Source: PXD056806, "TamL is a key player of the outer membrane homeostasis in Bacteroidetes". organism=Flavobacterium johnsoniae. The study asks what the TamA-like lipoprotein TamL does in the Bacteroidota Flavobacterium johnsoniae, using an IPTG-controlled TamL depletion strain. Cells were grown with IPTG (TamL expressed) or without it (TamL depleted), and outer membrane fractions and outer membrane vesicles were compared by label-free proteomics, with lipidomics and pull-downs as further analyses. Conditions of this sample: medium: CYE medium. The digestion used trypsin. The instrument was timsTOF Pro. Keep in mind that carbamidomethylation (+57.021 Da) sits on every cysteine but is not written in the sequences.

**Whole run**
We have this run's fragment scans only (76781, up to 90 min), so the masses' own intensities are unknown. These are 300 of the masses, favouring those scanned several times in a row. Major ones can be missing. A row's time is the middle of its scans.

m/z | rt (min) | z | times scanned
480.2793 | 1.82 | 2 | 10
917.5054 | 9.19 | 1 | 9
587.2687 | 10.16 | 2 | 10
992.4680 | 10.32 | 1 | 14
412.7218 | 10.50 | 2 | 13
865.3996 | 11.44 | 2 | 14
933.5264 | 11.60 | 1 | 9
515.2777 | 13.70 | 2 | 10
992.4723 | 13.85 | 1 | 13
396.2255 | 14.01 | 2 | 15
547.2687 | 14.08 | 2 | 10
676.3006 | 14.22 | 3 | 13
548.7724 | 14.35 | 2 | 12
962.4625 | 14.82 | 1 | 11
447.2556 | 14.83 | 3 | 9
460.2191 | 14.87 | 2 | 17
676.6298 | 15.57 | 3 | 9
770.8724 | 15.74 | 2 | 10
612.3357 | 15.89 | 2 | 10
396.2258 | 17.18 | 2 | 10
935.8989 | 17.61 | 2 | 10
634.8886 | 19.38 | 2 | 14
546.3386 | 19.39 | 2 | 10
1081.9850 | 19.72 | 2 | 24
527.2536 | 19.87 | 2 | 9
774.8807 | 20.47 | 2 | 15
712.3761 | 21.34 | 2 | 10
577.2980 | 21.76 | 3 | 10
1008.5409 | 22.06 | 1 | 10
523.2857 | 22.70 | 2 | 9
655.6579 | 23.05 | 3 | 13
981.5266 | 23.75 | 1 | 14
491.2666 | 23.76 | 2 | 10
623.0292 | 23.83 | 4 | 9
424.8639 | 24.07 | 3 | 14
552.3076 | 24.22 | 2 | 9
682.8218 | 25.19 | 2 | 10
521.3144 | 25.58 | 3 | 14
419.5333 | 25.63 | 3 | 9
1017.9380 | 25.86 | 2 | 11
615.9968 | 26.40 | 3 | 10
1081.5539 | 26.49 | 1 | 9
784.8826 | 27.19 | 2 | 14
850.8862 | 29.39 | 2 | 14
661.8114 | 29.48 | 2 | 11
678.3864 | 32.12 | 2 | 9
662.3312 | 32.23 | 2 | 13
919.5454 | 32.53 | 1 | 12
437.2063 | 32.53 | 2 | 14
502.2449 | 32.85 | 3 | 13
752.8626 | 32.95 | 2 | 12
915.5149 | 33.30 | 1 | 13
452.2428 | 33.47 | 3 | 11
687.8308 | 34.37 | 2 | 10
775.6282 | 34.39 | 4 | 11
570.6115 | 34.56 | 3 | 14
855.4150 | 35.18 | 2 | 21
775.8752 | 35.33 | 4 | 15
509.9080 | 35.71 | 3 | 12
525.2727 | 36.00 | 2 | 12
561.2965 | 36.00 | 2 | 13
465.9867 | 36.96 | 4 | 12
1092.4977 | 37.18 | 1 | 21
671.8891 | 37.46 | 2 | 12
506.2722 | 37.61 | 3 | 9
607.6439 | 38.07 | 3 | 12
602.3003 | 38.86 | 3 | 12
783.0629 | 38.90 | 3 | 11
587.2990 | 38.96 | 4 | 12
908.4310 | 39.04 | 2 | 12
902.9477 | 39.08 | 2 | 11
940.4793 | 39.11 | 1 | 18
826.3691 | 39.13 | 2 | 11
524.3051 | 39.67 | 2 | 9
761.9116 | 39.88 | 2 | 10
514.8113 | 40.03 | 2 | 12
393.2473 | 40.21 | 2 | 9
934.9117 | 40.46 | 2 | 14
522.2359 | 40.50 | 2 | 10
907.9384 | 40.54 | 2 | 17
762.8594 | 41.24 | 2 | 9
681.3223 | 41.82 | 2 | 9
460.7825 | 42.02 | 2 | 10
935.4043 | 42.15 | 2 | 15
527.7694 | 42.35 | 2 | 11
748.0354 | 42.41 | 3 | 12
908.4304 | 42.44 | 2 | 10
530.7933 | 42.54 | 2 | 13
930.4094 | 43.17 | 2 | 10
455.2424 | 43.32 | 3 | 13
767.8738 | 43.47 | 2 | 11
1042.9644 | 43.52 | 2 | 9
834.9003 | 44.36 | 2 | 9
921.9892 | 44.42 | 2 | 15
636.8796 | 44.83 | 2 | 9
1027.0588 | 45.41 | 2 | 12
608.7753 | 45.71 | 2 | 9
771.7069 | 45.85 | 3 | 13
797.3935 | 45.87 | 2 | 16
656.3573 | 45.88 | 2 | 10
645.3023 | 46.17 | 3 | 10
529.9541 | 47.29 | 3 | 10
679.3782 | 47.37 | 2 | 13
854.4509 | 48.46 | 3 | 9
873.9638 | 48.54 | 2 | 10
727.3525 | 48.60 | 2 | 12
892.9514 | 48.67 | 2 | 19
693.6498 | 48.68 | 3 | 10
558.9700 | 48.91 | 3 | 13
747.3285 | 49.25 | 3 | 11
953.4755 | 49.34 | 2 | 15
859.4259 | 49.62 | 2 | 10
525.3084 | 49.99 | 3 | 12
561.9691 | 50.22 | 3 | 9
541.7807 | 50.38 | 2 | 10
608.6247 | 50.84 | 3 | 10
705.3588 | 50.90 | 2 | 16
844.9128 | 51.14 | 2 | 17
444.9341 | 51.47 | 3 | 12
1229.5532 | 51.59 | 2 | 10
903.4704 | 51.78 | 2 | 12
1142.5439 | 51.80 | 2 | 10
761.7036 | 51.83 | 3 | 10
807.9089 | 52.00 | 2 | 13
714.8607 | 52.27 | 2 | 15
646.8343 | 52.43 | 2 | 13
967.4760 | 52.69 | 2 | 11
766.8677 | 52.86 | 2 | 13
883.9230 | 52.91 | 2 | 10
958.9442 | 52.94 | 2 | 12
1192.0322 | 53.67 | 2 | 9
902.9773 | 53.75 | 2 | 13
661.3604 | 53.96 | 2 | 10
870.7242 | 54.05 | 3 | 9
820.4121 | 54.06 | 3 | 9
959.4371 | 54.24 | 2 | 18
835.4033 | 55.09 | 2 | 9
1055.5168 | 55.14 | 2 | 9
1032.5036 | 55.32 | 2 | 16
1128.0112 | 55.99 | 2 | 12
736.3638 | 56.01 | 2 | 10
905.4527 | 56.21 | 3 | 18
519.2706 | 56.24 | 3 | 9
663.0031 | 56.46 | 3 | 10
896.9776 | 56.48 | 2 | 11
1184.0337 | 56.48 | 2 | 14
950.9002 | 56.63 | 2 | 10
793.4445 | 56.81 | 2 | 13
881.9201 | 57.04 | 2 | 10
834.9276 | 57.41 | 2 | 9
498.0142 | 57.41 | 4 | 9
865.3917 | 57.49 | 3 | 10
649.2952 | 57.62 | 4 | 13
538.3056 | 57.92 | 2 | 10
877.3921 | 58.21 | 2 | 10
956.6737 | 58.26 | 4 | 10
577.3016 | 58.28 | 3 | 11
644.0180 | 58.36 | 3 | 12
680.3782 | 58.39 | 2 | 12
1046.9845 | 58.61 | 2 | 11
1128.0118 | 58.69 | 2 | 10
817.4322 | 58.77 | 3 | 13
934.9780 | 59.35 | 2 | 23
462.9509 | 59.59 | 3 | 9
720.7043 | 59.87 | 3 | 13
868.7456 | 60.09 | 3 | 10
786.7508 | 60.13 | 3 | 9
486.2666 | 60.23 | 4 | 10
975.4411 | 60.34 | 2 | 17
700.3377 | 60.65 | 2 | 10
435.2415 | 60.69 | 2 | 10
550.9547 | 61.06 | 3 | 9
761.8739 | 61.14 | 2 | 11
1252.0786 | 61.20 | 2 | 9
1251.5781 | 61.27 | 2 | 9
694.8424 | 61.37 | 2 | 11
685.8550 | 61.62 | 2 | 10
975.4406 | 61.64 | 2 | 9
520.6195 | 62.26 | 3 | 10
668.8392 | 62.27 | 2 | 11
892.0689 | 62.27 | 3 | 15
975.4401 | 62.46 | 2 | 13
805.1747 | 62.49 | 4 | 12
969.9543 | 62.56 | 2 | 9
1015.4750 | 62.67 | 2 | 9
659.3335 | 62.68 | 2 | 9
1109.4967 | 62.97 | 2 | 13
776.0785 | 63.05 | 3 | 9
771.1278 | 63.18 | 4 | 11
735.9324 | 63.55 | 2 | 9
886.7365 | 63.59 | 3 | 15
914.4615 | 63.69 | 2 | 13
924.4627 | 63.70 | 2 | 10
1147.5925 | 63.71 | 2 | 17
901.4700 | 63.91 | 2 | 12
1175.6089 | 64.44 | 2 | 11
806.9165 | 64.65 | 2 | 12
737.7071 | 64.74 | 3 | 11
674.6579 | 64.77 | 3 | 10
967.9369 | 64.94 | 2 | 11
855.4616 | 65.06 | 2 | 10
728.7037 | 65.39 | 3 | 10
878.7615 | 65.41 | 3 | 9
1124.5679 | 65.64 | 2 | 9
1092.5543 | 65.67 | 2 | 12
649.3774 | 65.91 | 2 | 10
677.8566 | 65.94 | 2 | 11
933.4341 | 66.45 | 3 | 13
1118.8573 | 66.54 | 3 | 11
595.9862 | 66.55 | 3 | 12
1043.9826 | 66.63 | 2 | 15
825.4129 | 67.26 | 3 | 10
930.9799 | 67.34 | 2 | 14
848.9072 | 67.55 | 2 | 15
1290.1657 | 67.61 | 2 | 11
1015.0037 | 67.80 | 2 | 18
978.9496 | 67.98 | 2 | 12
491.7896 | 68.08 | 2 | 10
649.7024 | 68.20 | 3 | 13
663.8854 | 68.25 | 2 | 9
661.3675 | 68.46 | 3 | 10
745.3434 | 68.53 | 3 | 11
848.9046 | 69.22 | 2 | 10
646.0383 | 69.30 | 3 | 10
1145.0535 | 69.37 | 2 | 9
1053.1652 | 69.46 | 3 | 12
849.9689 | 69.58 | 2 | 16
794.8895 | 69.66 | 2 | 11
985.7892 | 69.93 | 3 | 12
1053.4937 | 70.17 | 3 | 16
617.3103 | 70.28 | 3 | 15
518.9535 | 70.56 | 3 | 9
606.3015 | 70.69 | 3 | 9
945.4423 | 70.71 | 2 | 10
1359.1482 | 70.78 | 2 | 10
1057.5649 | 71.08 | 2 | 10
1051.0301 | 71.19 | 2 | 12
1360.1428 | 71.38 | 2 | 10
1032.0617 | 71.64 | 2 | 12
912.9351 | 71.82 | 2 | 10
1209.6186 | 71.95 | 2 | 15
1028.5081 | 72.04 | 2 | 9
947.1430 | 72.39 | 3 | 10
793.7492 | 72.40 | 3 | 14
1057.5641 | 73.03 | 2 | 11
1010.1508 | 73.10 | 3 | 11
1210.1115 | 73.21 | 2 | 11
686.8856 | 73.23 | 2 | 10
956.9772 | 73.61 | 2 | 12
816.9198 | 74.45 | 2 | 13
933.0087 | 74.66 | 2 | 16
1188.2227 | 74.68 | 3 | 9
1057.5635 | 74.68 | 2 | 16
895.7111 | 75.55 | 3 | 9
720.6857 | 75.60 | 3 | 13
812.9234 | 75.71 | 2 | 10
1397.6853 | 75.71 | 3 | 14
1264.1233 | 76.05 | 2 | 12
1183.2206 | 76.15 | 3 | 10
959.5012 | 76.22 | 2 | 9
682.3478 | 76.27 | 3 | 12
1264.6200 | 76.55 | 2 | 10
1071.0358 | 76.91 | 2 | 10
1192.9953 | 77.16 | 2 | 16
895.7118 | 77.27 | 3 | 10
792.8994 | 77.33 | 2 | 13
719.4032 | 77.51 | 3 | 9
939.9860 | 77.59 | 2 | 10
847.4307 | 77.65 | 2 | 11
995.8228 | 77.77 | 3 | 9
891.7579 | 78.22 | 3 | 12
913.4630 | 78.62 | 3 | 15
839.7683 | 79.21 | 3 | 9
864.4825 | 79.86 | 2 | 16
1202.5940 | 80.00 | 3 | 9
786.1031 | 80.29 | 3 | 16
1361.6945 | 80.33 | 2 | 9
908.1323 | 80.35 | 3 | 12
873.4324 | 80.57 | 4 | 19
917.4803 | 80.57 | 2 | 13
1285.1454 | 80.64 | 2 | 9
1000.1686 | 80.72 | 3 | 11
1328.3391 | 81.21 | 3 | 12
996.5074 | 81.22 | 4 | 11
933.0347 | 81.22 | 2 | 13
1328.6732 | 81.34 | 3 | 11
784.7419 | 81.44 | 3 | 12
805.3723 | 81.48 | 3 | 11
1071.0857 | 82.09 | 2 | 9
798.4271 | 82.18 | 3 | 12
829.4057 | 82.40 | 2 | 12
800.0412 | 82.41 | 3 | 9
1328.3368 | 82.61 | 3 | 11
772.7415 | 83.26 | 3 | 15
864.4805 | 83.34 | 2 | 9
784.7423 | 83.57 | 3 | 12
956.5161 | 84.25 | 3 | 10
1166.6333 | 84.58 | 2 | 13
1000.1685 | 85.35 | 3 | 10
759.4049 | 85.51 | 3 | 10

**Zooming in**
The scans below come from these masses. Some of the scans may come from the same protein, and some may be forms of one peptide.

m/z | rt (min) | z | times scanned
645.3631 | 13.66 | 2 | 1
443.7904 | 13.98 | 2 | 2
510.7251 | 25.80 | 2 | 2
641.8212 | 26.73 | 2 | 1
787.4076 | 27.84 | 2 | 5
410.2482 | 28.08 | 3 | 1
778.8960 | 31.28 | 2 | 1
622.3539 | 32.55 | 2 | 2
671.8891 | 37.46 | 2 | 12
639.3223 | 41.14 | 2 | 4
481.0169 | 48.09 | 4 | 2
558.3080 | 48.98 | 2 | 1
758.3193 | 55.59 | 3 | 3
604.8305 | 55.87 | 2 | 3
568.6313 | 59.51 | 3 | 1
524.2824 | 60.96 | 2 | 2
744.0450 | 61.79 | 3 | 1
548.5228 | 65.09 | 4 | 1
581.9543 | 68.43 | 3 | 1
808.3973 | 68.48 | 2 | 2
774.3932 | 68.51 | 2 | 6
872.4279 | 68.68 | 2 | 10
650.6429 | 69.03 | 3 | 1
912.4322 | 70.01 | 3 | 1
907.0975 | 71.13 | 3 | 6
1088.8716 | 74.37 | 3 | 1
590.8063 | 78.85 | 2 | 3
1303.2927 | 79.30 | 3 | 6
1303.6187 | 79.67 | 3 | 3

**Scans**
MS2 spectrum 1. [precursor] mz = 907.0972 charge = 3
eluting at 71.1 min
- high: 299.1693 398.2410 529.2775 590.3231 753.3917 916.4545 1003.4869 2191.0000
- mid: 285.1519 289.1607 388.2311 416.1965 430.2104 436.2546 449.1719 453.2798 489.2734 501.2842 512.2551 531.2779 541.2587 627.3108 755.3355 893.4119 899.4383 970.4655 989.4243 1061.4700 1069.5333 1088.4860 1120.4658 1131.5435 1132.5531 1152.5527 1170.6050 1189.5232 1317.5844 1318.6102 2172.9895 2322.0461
Peptide matches:
1. INAVMPDGTAVTTMDAQSYYTTVGGR (prob. 99%)
From: SusC-like TonB-dependent receptor (Fjoh_4559, A5FB67)
Fragment assignments:
289.16	y3
388.23	y4
489.27	y5
590.32	y6
753.39	y7
916.45	y8
1003.49	y9
1131.54	y10
2191.00	y21
2322.05	y22
299.17	b3
398.24	b4
529.28	b5
899.44	b9
970.47	b10
1069.53	b11
2172.99	y21-H2O
512.26	b5-NH3
1152.55	b12-H2O
501.28	a5
416.20	internal NAVM
449.17	internal TTMD
541.26	internal PDGTAV
1132.55	y10 isotope

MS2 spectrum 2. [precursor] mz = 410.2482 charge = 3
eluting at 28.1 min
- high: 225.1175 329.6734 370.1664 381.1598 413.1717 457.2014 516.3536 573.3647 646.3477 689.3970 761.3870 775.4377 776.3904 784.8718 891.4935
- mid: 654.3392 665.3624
Peptide matches:
1. ILLNSDGKIQK (prob. 90%)
From: SusC-like TonB-dependent receptor (Fjoh_4559, A5FB67)
Fragment assignments:
516.35	y4
573.36	y5
775.44	y7

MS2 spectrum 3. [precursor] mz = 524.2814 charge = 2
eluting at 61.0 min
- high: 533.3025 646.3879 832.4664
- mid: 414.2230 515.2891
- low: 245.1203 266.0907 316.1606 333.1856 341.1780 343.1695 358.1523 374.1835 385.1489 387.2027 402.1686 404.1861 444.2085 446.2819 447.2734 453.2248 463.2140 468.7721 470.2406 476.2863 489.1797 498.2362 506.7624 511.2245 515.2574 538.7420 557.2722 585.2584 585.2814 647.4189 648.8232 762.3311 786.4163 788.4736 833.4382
Peptide matches:
1. TNWLSIASR (prob. 99%)
From: SusC-like TonB-dependent receptor (Fjoh_4559, A5FB67)
Fragment assignments:
333.19	y3
533.30	y5
646.39	y6
832.47	y7
515.26	b4
786.42	b7
245.12	y2-NH3
316.16	y3-NH3
515.29	y5-H2O
385.15	b3-NH3
498.24	b4-NH3
585.26	b5-NH3
374.18	a3
387.20	internal WLS

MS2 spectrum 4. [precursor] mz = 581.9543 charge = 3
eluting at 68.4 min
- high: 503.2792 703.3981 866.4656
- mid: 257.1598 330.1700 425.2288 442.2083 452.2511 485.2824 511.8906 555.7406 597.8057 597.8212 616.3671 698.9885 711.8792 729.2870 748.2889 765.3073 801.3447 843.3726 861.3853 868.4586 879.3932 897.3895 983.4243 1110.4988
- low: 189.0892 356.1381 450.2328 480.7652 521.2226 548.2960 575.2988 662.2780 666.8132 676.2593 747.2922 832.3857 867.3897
Peptide matches:
1. GATTDFDGLYSIEVQK (prob. 90%)
From: SusC-like TonB-dependent receptor (Fjoh_4559, A5FB67)
Fragment assignments:
503.28	y4
616.37	y5
703.40	y6
866.47	y7
765.31	b8
257.16	y2-H2O
747.29	b8-H2O

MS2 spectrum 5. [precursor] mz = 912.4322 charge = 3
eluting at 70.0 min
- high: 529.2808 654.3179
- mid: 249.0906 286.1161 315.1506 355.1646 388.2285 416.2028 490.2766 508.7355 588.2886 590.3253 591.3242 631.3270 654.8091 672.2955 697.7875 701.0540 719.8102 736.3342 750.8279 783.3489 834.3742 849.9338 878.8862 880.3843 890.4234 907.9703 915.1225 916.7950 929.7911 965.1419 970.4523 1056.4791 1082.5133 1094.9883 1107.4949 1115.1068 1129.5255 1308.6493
Against scan 1, the neutral mass is about 16.00 Da heavier. The peaks in common include scan 1's b5, y4 and y6.
Peptide matches:
1. INAVMPDGTAVTTM[Oxidation]DAQSYYTTVGGR (prob. 60%)
From: SusC-like TonB-dependent receptor (Fjoh_4559, A5FB67), if the peptide is right
Fragment assignments:
388.23	y4
590.33	y6
783.35	y14++
529.28	b5
1094.99	y21-H2O++

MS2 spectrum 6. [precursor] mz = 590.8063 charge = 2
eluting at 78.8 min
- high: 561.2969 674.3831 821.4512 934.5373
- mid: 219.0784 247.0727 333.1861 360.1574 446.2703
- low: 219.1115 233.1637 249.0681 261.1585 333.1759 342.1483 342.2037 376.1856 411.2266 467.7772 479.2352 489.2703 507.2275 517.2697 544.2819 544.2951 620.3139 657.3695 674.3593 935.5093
Peptide matches:
1. DMLFLDLTGR (prob. 99%)
From: SusC-like TonB-dependent receptor (Fjoh_4559, A5FB67)
Fragment assignments:
333.19	y3
446.27	y4
561.30	y5
674.38	y6
821.45	y7
411.23	y7++
934.54	y8
467.78	y8++
247.07	b2
360.16	b3
507.23	b4
620.31	b5
544.28	y5-NH3
657.37	y6-NH3
342.15	b3-H2O
219.08	a2
233.16	internal LF-CO
261.16	internal LF
342.20	internal LDL
376.19	internal FLD
489.27	internal LFLD

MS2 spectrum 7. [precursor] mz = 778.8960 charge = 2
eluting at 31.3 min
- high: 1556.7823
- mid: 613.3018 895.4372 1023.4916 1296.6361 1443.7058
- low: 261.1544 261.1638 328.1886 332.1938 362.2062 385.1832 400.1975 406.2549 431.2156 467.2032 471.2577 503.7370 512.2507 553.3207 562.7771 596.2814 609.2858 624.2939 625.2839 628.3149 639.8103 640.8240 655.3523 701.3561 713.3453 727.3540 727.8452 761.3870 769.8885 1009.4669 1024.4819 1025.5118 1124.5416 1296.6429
Peptide matches:
1. IFATTQGTLSHAN[Ammonia-loss]GR (prob. 70%)
From: SusC-like TonB-dependent receptor (Fjoh_4559, A5FB67), if the peptide is right
Fragment assignments:
400.20	y4
624.29	y6
895.44	y9
1023.49	y10
512.25	y10++
1124.54	y11
562.78	y11++
613.30	y12++
1296.64	y13
1443.71	y14
261.16	b2
332.19	b3
503.74	y10-NH3++
639.81	y13-H2O++
713.35	y14-H2O++
701.36	b7-H2O
769.89	p-H2O++
1556.78	p

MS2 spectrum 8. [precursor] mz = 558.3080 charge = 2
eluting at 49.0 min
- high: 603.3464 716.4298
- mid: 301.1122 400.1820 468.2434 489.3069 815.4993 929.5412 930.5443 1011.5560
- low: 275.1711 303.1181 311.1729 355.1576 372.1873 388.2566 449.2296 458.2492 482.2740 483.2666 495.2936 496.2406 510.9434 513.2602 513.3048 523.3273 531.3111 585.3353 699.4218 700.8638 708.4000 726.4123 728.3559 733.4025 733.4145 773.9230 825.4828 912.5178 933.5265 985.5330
Peptide matches:
1. DANVINTIAGK (prob. 99%)
From: SusC-like TonB-dependent receptor (Fjoh_4559, A5FB67)
Fragment assignments:
275.17	y3
388.26	y4
489.31	y5
603.35	y6
716.43	y7
815.50	y8
929.54	y9
301.11	b3
400.18	b4
728.36	b7
585.34	y6-H2O
912.52	y9-NH3
496.24	b5-NH3
372.19	a4
930.54	y9 isotope

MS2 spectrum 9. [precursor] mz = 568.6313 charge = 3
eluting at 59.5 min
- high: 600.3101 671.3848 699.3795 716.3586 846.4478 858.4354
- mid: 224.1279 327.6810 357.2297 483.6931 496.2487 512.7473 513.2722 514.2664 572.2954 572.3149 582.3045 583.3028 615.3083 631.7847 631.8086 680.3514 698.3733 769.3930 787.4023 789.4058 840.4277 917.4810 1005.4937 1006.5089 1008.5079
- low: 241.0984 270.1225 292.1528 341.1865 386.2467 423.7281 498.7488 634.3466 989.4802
Peptide matches:
1. REVQSVFAATTFGYK (prob. 99%)
From: SusC-like TonB-dependent receptor (Fjoh_4559, A5FB67)
Fragment assignments:
514.27	y4
615.31	y5
716.36	y6
787.40	y7
858.44	y8
1005.49	y9
513.27	b4
600.31	b5
699.38	b6
846.45	b7
423.73	b7++
917.48	b8
769.39	y7-H2O
840.43	y8-H2O
496.25	b4-NH3
582.30	b5-H2O
341.19	b6-H2O++
357.23	a3
572.31	a5
671.38	a6

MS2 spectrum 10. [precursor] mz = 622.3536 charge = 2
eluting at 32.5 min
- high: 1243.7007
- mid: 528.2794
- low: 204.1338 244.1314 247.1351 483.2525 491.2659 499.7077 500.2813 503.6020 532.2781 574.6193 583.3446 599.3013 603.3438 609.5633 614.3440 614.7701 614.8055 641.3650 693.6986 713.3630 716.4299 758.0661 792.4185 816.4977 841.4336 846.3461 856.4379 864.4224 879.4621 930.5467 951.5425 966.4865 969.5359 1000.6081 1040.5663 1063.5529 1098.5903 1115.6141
Against scan 8, this peptide measures about 128.09 Da heavier. The peaks in common include scan 8's y6 and y7. Moved by the same mass: that scan's b4 to 528.28 (b5 here), b7 to 856.44 (b8 here).
Peptide matches:
1. KDANVINTIAGK (prob. 99%)
From: SusC-like TonB-dependent receptor (Fjoh_4559, A5FB67)
Fragment assignments:
204.13	y2
603.34	y6
716.43	y7
1115.61	y11
244.13	b2
528.28	b5
641.37	b6
856.44	b8
969.54	b9
1040.57	b10
1098.59	y11-NH3
951.54	b9-H2O
500.28	a5
1243.70	p

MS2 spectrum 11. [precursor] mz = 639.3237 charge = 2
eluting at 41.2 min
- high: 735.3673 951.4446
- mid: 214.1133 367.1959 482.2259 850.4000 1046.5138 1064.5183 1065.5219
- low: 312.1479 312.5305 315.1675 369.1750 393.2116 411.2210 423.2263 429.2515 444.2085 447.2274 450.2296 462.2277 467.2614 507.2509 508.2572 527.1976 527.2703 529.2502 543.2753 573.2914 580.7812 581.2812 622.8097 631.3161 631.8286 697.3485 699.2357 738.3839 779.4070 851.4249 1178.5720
Peptide matches:
1. VNLTDPGVN[Deamidated]GYK (prob. 99%)
From: SusC-like TonB-dependent receptor (Fjoh_4559, A5FB67)
Fragment assignments:
367.20	y3
482.23	y4
735.37	y7
850.40	y8
951.44	y9
1064.52	y10
1178.57	y11
543.28	b5
697.35	b7
1046.51	y10-H2O
580.78	y11-H2O++
581.28	y11-NH3++
411.22	b4-NH3
779.41	b8-NH3
369.18	internal DPGV
444.21	internal NLTD
1065.52	y10 isotope

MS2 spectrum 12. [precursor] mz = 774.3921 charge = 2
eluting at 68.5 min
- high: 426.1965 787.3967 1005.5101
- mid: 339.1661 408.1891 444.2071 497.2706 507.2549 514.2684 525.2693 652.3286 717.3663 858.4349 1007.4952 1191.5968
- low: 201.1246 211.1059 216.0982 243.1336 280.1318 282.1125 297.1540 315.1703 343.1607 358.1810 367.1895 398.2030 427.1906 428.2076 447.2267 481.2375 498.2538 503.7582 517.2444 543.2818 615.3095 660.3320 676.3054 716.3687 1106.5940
Compared with scan 9, the neutral mass is about 156.10 Da lighter. The peaks in common include that scan's y4, y5, y6, y7, y8 and y9. Shifted by that mass: that scan's b5 to 444.21 (b4 here), b6 to 543.28 (b5 here).
Peptide matches:
1. EVQSVFAATTFGYK (prob. 99%)
From: SusC-like TonB-dependent receptor (Fjoh_4559, A5FB67)
Fragment assignments:
514.27	y4
615.31	y5
716.37	y6
787.40	y7
858.43	y8
1005.51	y9
1191.60	y11
660.33	y12++
444.21	b4
543.28	b5
211.11	b2-H2O
339.17	b3-H2O
426.20	b4-H2O
427.19	b4-NH3
525.27	b5-H2O
201.12	a2
216.10	internal QS

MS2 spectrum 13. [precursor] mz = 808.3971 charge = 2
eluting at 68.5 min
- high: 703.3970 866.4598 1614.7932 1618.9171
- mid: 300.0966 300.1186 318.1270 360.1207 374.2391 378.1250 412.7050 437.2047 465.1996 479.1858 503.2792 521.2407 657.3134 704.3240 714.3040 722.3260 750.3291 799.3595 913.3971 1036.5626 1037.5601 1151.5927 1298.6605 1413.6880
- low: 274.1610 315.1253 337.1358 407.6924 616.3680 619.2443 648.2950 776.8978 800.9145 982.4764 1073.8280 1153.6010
Relative to scan 4, this peptide measures about 128.06 Da lighter. Shared peaks include that scan's y4, y5, y6 and y7.
Peptide matches:
1. TTDFDGLYSIEVQK (prob. 99%)
From: SusC-like TonB-dependent receptor (Fjoh_4559, A5FB67)
Fragment assignments:
374.24	y3
503.28	y4
616.37	y5
703.40	y6
866.46	y7
1036.56	y9
1151.59	y10
1298.66	y11
1413.69	y12
318.13	b3
465.20	b4
750.33	b7
913.40	b8
300.12	b3-H2O
437.20	a4
1037.56	y9 isotope

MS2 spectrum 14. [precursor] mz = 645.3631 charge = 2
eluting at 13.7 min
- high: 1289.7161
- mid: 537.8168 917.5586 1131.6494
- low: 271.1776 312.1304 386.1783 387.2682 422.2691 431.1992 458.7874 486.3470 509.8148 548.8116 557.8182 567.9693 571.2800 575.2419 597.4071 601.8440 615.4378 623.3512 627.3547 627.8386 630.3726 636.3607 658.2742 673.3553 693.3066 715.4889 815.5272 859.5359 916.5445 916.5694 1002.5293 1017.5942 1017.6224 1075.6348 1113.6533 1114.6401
Peptide matches:
1. SAGGTGGSTKVVIR (prob. 99%)
From: SusC-like TonB-dependent receptor (Fjoh_4559, A5FB67)
Fragment assignments:
387.27	y3
486.35	y4
715.49	y6
859.54	y8
916.57	y9
458.79	y9++
1017.59	y10
537.82	y11++
1131.65	y12
601.84	y13++
575.24	b8
1002.53	b12
271.18	y2-NH3
597.41	y5-NH3
1113.65	y12-H2O
1114.64	y12-NH3
557.82	y12-NH3++
658.27	b9-H2O
636.36	p-H2O++
1289.72	p

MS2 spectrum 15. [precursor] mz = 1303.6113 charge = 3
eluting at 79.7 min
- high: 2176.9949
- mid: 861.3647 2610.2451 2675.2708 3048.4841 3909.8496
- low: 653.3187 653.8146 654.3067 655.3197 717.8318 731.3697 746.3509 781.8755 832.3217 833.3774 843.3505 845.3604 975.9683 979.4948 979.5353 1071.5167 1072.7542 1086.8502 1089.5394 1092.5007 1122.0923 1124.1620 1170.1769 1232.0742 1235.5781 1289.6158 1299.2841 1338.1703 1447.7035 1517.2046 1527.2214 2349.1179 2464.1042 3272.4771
Peptide matches:
1. GNSSVSNSQPLYVIDGIPMLNSGSGQPN[Deamidated]DTFGSLAGGNR (prob. 15%)
2. GNSSVSNSQPLYVIDGIPMLNSGSGQ[Deamidated]PNDTFGSLAGGNR (prob. 10%)
Localization is not certain.
From: SusC-like TonB-dependent receptor (Fjoh_4559, A5FB67), if the peptide is right
Fragment assignments for the leading candidate:
731.37	y8
979.49	y10
653.81	y13++
717.83	y14++
746.35	y15++
1232.07	y25++
2675.27	y27
3048.48	y30
861.36	b9
1071.52	b11
843.35	b9-H2O
833.38	a9

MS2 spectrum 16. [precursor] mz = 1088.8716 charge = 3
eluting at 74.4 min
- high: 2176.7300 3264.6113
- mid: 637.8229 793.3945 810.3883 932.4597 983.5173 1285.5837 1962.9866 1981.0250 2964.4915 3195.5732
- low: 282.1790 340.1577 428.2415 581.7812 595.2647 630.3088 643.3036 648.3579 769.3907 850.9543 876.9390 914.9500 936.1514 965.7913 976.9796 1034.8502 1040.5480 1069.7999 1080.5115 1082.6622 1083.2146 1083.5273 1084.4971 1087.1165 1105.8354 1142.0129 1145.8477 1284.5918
Peptide matches:
1. VRGTYAQVGNDIYPFISVPTNYYPNGSGSK (prob. 60%)
From: SusC-like TonB-dependent receptor (Fjoh_4559, A5FB67), if the peptide is right
Fragment assignments:
1284.59	y12
648.36	b6
637.82	b12++
1981.03	b18
932.46	b17-H2O++
1962.99	b18-H2O
1083.21	p-NH3+++
3264.61	p

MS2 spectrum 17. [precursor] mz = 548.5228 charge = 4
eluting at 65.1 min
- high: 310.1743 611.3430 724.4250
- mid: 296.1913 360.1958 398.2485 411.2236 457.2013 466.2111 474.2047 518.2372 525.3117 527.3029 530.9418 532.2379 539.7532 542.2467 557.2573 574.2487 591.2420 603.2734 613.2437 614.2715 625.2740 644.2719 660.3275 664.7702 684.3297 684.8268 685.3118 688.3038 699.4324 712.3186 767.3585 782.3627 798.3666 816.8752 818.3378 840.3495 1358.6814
Peptide matches:
1. NKSEDKNDFFNGALSLTYK (prob. 90%)
From: SusC-like TonB-dependent receptor (Fjoh_4559, A5FB67)
Fragment assignments:
310.17	y2
411.22	y3
611.34	y5
724.43	y6
574.25	b5
466.21	b8++
539.75	b9++
1358.68	y12-NH3
684.33	b6-H2O
685.31	b6-NH3
798.37	b7-H2O
457.20	b8-H2O++
782.36	b14-NH3++

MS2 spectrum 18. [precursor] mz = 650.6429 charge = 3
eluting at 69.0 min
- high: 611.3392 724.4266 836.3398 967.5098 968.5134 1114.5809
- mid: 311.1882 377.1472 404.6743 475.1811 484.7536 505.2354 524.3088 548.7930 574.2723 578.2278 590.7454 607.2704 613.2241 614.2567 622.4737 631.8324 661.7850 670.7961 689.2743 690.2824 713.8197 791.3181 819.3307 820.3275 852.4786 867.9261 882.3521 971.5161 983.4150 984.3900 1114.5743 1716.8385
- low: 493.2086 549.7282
Peptide matches:
1. SEDKNDFFN[Deamidated]GALSLTYK (prob. 99%)
From: SusC-like TonB-dependent receptor (Fjoh_4559, A5FB67)
Fragment assignments:
524.31	y4
611.34	y5
724.43	y6
852.48	y8
967.51	y9
1114.58	y10
689.27	b6
836.34	b7
983.42	b8
549.73	b9++
578.23	b10++
713.82	b13++
548.79	y10-H2O++
1716.84	y15-NH3
819.33	b7-NH3
661.79	b12-NH3++
377.15	internal NDF

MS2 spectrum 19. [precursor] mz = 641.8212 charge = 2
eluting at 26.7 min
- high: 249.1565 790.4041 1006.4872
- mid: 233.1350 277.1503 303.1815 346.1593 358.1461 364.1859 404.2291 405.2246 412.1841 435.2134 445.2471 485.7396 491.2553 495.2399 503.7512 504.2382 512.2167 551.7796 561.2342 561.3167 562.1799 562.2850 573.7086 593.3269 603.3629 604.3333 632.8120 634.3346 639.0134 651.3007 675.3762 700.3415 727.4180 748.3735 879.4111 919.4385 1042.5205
Peptide matches:
1. YISEN[Deamidated]ALSTQR (prob. 99%)
From: SusC-like TonB-dependent receptor (Fjoh_4559, A5FB67)
Fragment assignments:
303.18	y2
404.23	y3
491.26	y4
604.33	y5
675.38	y6
790.40	y7
919.44	y8
1006.49	y9
503.75	y9++
277.15	b2
364.19	b3
879.41	b8
495.24	y9-NH3++
551.78	y10-NH3++
249.16	a2
632.81	p-H2O++

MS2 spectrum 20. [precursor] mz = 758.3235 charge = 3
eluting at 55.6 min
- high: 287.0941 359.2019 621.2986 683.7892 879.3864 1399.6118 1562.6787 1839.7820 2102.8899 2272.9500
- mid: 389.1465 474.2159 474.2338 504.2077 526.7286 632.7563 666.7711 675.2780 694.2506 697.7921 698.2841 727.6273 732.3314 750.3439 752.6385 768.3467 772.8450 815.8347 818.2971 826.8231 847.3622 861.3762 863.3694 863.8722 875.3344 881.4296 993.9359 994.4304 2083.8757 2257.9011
Peptide matches:
1. GNDFNYYKDNYEEFDPSR (prob. 99%)
From: SusC-like TonB-dependent receptor (Fjoh_4559, A5FB67)
Fragment assignments:
359.20	y3
474.23	y4
621.30	y5
750.34	y6
879.39	y7
1399.61	y11
1562.68	y12
863.37	y13++
1839.78	y14
993.94	y15++
287.09	b3
697.79	b11++
826.82	b13++
732.33	y6-H2O
861.38	y7-H2O
772.85	y12-H2O++
2083.88	y16-H2O
694.25	b6-NH3
752.64	p-NH3+++
2272.95	p
863.87	y13++ isotope
994.43	y15++ isotope

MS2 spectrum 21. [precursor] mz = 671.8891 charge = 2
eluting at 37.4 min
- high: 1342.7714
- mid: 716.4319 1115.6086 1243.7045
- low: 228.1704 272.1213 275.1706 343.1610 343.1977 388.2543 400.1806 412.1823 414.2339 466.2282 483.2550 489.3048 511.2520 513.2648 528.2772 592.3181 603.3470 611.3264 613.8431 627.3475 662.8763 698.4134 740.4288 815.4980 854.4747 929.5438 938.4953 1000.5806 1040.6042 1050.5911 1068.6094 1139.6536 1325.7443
Relative to scan 10, the neutral mass is about 99.07 Da heavier. Shared peaks include that scan's y6, y7 and y11. Moved by the same mass: scan 10's b2 to 343.20 (b3 here), b5 to 627.35 (b6 here), b6 to 740.43 (b7 here), b9 to 1068.61 (b10 here), b10 to 1139.65 (b11 here).
Peptide matches:
1. VKDANVINTIAGK (prob. 99%)
From: SusC-like TonB-dependent receptor (Fjoh_4559, A5FB67)
Fragment assignments:
275.17	y3
388.25	y4
489.30	y5
603.35	y6
716.43	y7
815.50	y8
929.54	y9
1000.58	y10
1115.61	y11
1243.70	y12
228.17	b2
343.20	b3
414.23	b4
528.28	b5
627.35	b6
740.43	b7
854.47	b8
1068.61	b10
1139.65	b11
698.41	y7-H2O
613.84	y12-NH3++
511.25	b5-NH3
938.50	b9-NH3
1050.59	b10-H2O
662.88	p-H2O++
1342.77	p
400.18	internal DANV

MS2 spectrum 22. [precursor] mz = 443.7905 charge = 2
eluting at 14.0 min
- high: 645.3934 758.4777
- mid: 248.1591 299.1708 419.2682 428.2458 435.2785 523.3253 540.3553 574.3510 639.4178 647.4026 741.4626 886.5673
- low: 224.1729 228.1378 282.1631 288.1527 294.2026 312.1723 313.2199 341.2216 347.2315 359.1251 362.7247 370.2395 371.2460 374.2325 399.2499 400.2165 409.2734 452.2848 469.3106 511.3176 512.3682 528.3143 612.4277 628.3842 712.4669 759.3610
Peptide matches:
1. KIAGVAVTK (prob. 99%)
From: SusC-like TonB-dependent receptor (Fjoh_4559, A5FB67)
Fragment assignments:
248.16	y2
347.23	y3
574.35	y6
645.39	y7
758.48	y8
313.22	b3
370.24	b4
469.31	b5
540.36	b6
639.42	b7
741.46	y8-NH3
224.17	b2-H2O
452.28	b5-NH3
523.33	b6-NH3
435.28	p-NH3++
886.57	p
299.17	internal AGVA

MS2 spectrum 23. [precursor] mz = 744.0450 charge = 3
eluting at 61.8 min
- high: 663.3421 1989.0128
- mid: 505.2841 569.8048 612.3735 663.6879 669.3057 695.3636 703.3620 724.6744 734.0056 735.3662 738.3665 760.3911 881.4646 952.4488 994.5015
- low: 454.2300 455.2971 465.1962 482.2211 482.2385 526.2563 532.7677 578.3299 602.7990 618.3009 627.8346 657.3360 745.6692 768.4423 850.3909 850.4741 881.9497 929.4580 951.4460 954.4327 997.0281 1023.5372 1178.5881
Relative to scan 11, the neutral mass is about 952.48 Da heavier. The peaks in common include that scan's y4, y7, y8, y9 and y11.
Peptide matches:
1. EIPEELGGKVNLTDPGVN[Deamidated]GYK (prob. 90%)
From: SusC-like TonB-dependent receptor (Fjoh_4559, A5FB67)
Fragment assignments:
482.22	y4
735.37	y7
850.39	y8
951.45	y9
532.77	y10++
1178.59	y11
703.36	y13++
760.39	y15++
881.46	y17++
994.50	y19++
465.20	y4-NH3
952.45	b19-NH3++
738.37	p-NH3+++
455.30	internal KVNL

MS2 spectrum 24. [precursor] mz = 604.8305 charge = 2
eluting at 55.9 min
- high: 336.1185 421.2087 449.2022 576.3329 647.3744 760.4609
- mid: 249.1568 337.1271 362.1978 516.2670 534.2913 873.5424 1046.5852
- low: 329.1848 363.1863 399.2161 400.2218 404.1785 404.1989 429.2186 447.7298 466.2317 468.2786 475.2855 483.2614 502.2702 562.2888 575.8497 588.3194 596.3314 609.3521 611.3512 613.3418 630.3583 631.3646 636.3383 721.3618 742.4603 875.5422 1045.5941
Peptide matches:
1. YGDLIATINTK (prob. 99%)
From: SusC-like TonB-dependent receptor (Fjoh_4559, A5FB67)
Fragment assignments:
362.20	y3
475.29	y4
576.33	y5
647.37	y6
760.46	y7
873.54	y8
1045.59	y10
336.12	b3
449.20	b4
562.29	b5
630.36	y6-NH3
742.46	y7-H2O
421.21	a4
534.29	a5
329.18	internal TIN
400.22	internal ATIN

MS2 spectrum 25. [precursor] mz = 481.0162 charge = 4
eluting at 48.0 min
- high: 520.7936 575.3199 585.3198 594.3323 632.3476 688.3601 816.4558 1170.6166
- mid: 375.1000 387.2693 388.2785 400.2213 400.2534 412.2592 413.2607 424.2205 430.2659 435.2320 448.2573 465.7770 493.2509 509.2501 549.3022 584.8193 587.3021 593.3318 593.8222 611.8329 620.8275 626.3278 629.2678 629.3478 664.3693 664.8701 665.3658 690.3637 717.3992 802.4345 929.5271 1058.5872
Peptide matches:
1. KSLTYAAQELKGDELVR (prob. 99%)
From: SusC-like TonB-dependent receptor (Fjoh_4559, A5FB67)
Fragment assignments:
387.27	y3
688.36	y6
816.46	y7
929.53	y8
1058.59	y9
593.82	y10++
629.35	y11++
664.87	y12++
430.27	b4
593.33	b5
664.37	b6
400.22	y7-NH3++
520.79	y9-H2O++
584.82	y10-H2O++
585.32	y10-NH3++
620.83	y11-NH3++
412.26	b4-H2O
575.32	b5-H2O
717.40	b7-H2O

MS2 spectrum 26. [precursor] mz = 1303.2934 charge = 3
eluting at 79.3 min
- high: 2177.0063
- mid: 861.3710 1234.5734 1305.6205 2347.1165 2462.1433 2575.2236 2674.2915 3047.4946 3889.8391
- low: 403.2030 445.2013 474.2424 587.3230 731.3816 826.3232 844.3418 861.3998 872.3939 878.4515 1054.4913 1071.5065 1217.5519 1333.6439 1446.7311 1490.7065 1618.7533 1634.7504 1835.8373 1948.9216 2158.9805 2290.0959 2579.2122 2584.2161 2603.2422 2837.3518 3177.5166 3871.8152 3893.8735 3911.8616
Peptide matches:
1. GNSSVSNSQPLYVIDGIPMLNSGSGQPNDTFGSLAGGNR (prob. 99%)
From: SusC-like TonB-dependent receptor (Fjoh_4559, A5FB67)
Fragment assignments:
403.20	y4
474.24	y5
587.32	y6
731.38	y8
878.45	y9
1305.62	y13
1490.71	y15
1634.75	y17
861.40	y18++
1835.84	y19
1948.92	y20
2177.01	y22
2290.10	y23
2347.12	y24
2462.14	y25
2575.22	y26
2674.29	y27
2837.35	y28
3047.49	y30
445.20	b5
861.37	b9
1071.51	b11
1234.57	b12
1333.64	b13
1446.73	b14
2603.24	b26
3177.52	b31
2158.98	y22-H2O
844.34	b9-NH3
1054.49	b11-NH3
1217.55	b12-NH3

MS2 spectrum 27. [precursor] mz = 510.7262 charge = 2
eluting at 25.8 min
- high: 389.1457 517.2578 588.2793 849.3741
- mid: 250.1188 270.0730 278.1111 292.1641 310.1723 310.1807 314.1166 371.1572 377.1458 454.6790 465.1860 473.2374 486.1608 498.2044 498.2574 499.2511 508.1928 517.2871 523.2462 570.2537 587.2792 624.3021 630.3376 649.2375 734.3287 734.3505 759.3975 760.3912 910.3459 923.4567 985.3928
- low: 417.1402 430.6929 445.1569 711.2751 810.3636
Peptide matches:
1. GNDFNYYK (prob. 99%)
From: SusC-like TonB-dependent receptor (Fjoh_4559, A5FB67)
Fragment assignments:
310.17	y2
473.24	y3
587.28	y4
734.35	y5
849.37	y6
711.28	b6
292.16	y2-H2O
570.25	y4-NH3
270.07	b3-NH3
417.14	b4-NH3
377.15	internal NDF

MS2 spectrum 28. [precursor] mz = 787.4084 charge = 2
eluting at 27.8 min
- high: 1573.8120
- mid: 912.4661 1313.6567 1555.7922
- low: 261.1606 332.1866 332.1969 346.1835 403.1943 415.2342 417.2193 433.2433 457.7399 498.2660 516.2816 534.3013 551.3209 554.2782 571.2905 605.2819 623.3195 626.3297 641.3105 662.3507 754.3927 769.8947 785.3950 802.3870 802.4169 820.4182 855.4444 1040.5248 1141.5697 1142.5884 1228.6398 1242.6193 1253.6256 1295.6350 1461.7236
Peptide matches:
1. IFATTQGTLSHANGR (prob. 99%)
From: SusC-like TonB-dependent receptor (Fjoh_4559, A5FB67)
Fragment assignments:
346.18	y3
417.22	y4
554.28	y5
641.31	y6
754.39	y7
855.44	y8
912.47	y9
1040.52	y10
1141.57	y11
571.29	y11++
1242.62	y12
1313.66	y13
261.16	b2
332.20	b3
433.24	b4
662.35	b6
820.42	b8
1228.64	b12
1295.64	y13-H2O
415.23	b4-H2O
516.28	b5-H2O
802.42	b8-H2O
1573.81	p

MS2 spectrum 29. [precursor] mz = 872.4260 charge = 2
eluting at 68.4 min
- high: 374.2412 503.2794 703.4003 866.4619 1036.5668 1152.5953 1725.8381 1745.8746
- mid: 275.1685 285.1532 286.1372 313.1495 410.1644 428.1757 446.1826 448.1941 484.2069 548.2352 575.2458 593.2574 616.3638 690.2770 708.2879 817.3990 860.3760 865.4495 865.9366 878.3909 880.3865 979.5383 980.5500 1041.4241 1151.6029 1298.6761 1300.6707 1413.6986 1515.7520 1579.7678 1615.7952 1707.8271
Same neutral mass as scan 4, at another charge and at about the same time. The peaks in common include that scan's y4, y5, y6 and y7.
Peptide matches:
1. GATTDFDGLYSIEVQK (prob. 99%)
From: SusC-like TonB-dependent receptor (Fjoh_4559, A5FB67)
Fragment assignments:
275.17	y2
374.24	y3
503.28	y4
616.36	y5
703.40	y6
866.46	y7
979.54	y8
1036.57	y9
1151.60	y10
1298.68	y11
1413.70	y12
1615.80	y14
446.18	b5
593.26	b6
708.29	b7
878.39	b9
313.15	b4-H2O
428.18	b5-H2O
575.25	b6-H2O
690.28	b7-H2O
860.38	b9-H2O
980.55	y8 isotope

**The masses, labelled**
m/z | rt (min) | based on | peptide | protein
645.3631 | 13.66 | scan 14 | SAGGTGGSTKVVIR | SusC-like TonB-dependent receptor (A5FB67)
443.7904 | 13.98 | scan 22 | KIAGVAVTK | SusC-like TonB-dependent receptor (A5FB67)
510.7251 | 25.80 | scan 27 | GNDFNYYK | SusC-like TonB-dependent receptor (A5FB67)
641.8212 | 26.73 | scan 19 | YISEN[Deamidated]ALSTQR | SusC-like TonB-dependent receptor (A5FB67)
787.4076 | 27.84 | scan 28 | IFATTQGTLSHANGR | SusC-like TonB-dependent receptor (A5FB67)
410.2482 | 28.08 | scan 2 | ILLNSDGKIQK | SusC-like TonB-dependent receptor (A5FB67)
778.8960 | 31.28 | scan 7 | IFATTQGTLSHAN[Ammonia-loss]GR (uncertain) | SusC-like TonB-dependent receptor (A5FB67), if the peptide is right
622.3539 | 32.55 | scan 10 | KDANVINTIAGK | SusC-like TonB-dependent receptor (A5FB67)
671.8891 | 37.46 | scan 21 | VKDANVINTIAGK | SusC-like TonB-dependent receptor (A5FB67)
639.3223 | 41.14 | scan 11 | VNLTDPGVN[Deamidated]GYK | SusC-like TonB-dependent receptor (A5FB67)
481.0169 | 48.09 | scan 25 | KSLTYAAQELKGDELVR | SusC-like TonB-dependent receptor (A5FB67)
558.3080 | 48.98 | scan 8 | DANVINTIAGK | SusC-like TonB-dependent receptor (A5FB67)
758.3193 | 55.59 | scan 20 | GNDFNYYKDNYEEFDPSR | SusC-like TonB-dependent receptor (A5FB67)
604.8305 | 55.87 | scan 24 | YGDLIATINTK | SusC-like TonB-dependent receptor (A5FB67)
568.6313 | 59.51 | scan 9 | REVQSVFAATTFGYK | SusC-like TonB-dependent receptor (A5FB67)
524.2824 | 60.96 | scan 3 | TNWLSIASR | SusC-like TonB-dependent receptor (A5FB67)
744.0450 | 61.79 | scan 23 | EIPEELGGKVNLTDPGVN[Deamidated]GYK | SusC-like TonB-dependent receptor (A5FB67)
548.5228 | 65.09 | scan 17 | NKSEDKNDFFNGALSLTYK | SusC-like TonB-dependent receptor (A5FB67)
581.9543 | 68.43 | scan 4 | GATTDFDGLYSIEVQK | SusC-like TonB-dependent receptor (A5FB67)
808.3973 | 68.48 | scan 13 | TTDFDGLYSIEVQK | SusC-like TonB-dependent receptor (A5FB67)
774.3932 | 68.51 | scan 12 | EVQSVFAATTFGYK | SusC-like TonB-dependent receptor (A5FB67)
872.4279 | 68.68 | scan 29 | GATTDFDGLYSIEVQK | SusC-like TonB-dependent receptor (A5FB67)
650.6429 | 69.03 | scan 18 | SEDKNDFFN[Deamidated]GALSLTYK | SusC-like TonB-dependent receptor (A5FB67)
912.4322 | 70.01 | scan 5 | INAVMPDGTAVTTM[Oxidation]DAQSYYTTVGGR (uncertain) | SusC-like TonB-dependent receptor (A5FB67), if the peptide is right
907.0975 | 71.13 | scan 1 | INAVMPDGTAVTTMDAQSYYTTVGGR | SusC-like TonB-dependent receptor (A5FB67)
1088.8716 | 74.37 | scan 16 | VRGTYAQVGNDIYPFISVPTNYYPNGSGSK (uncertain) | SusC-like TonB-dependent receptor (A5FB67), if the peptide is right
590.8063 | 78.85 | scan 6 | DMLFLDLTGR | SusC-like TonB-dependent receptor (A5FB67)
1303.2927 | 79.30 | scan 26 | GNSSVSNSQPLYVIDGIPMLNSGSGQPNDTFGSLAGGNR | SusC-like TonB-dependent receptor (A5FB67)
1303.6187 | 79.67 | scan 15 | GNSSVSNSQPLYVIDGIPMLNSGSGQPN[Deamidated]DTFGSLAGGNR (only a guess) | SusC-like TonB-dependent receptor (A5FB67), if the peptide is right

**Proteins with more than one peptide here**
- Scans 1, 2, 3, 4, 6, 8, 9, 10, 11, 12, 13, 14, 17, 18, 19, 20, 21, 22, 23, 24, 25, 26, 27, 28 and 29: 24 peptides of SusC-like TonB-dependent receptor (Fjoh_4559, A5FB67). These scans cover residues 49-64, 115-205, 394-411, 435-453, 455-463, 477-513, 572-596, 774-794, 819-829 and 897-922 of its 1010 residues. Scans 5, 7, 15 and 16 may belong here too.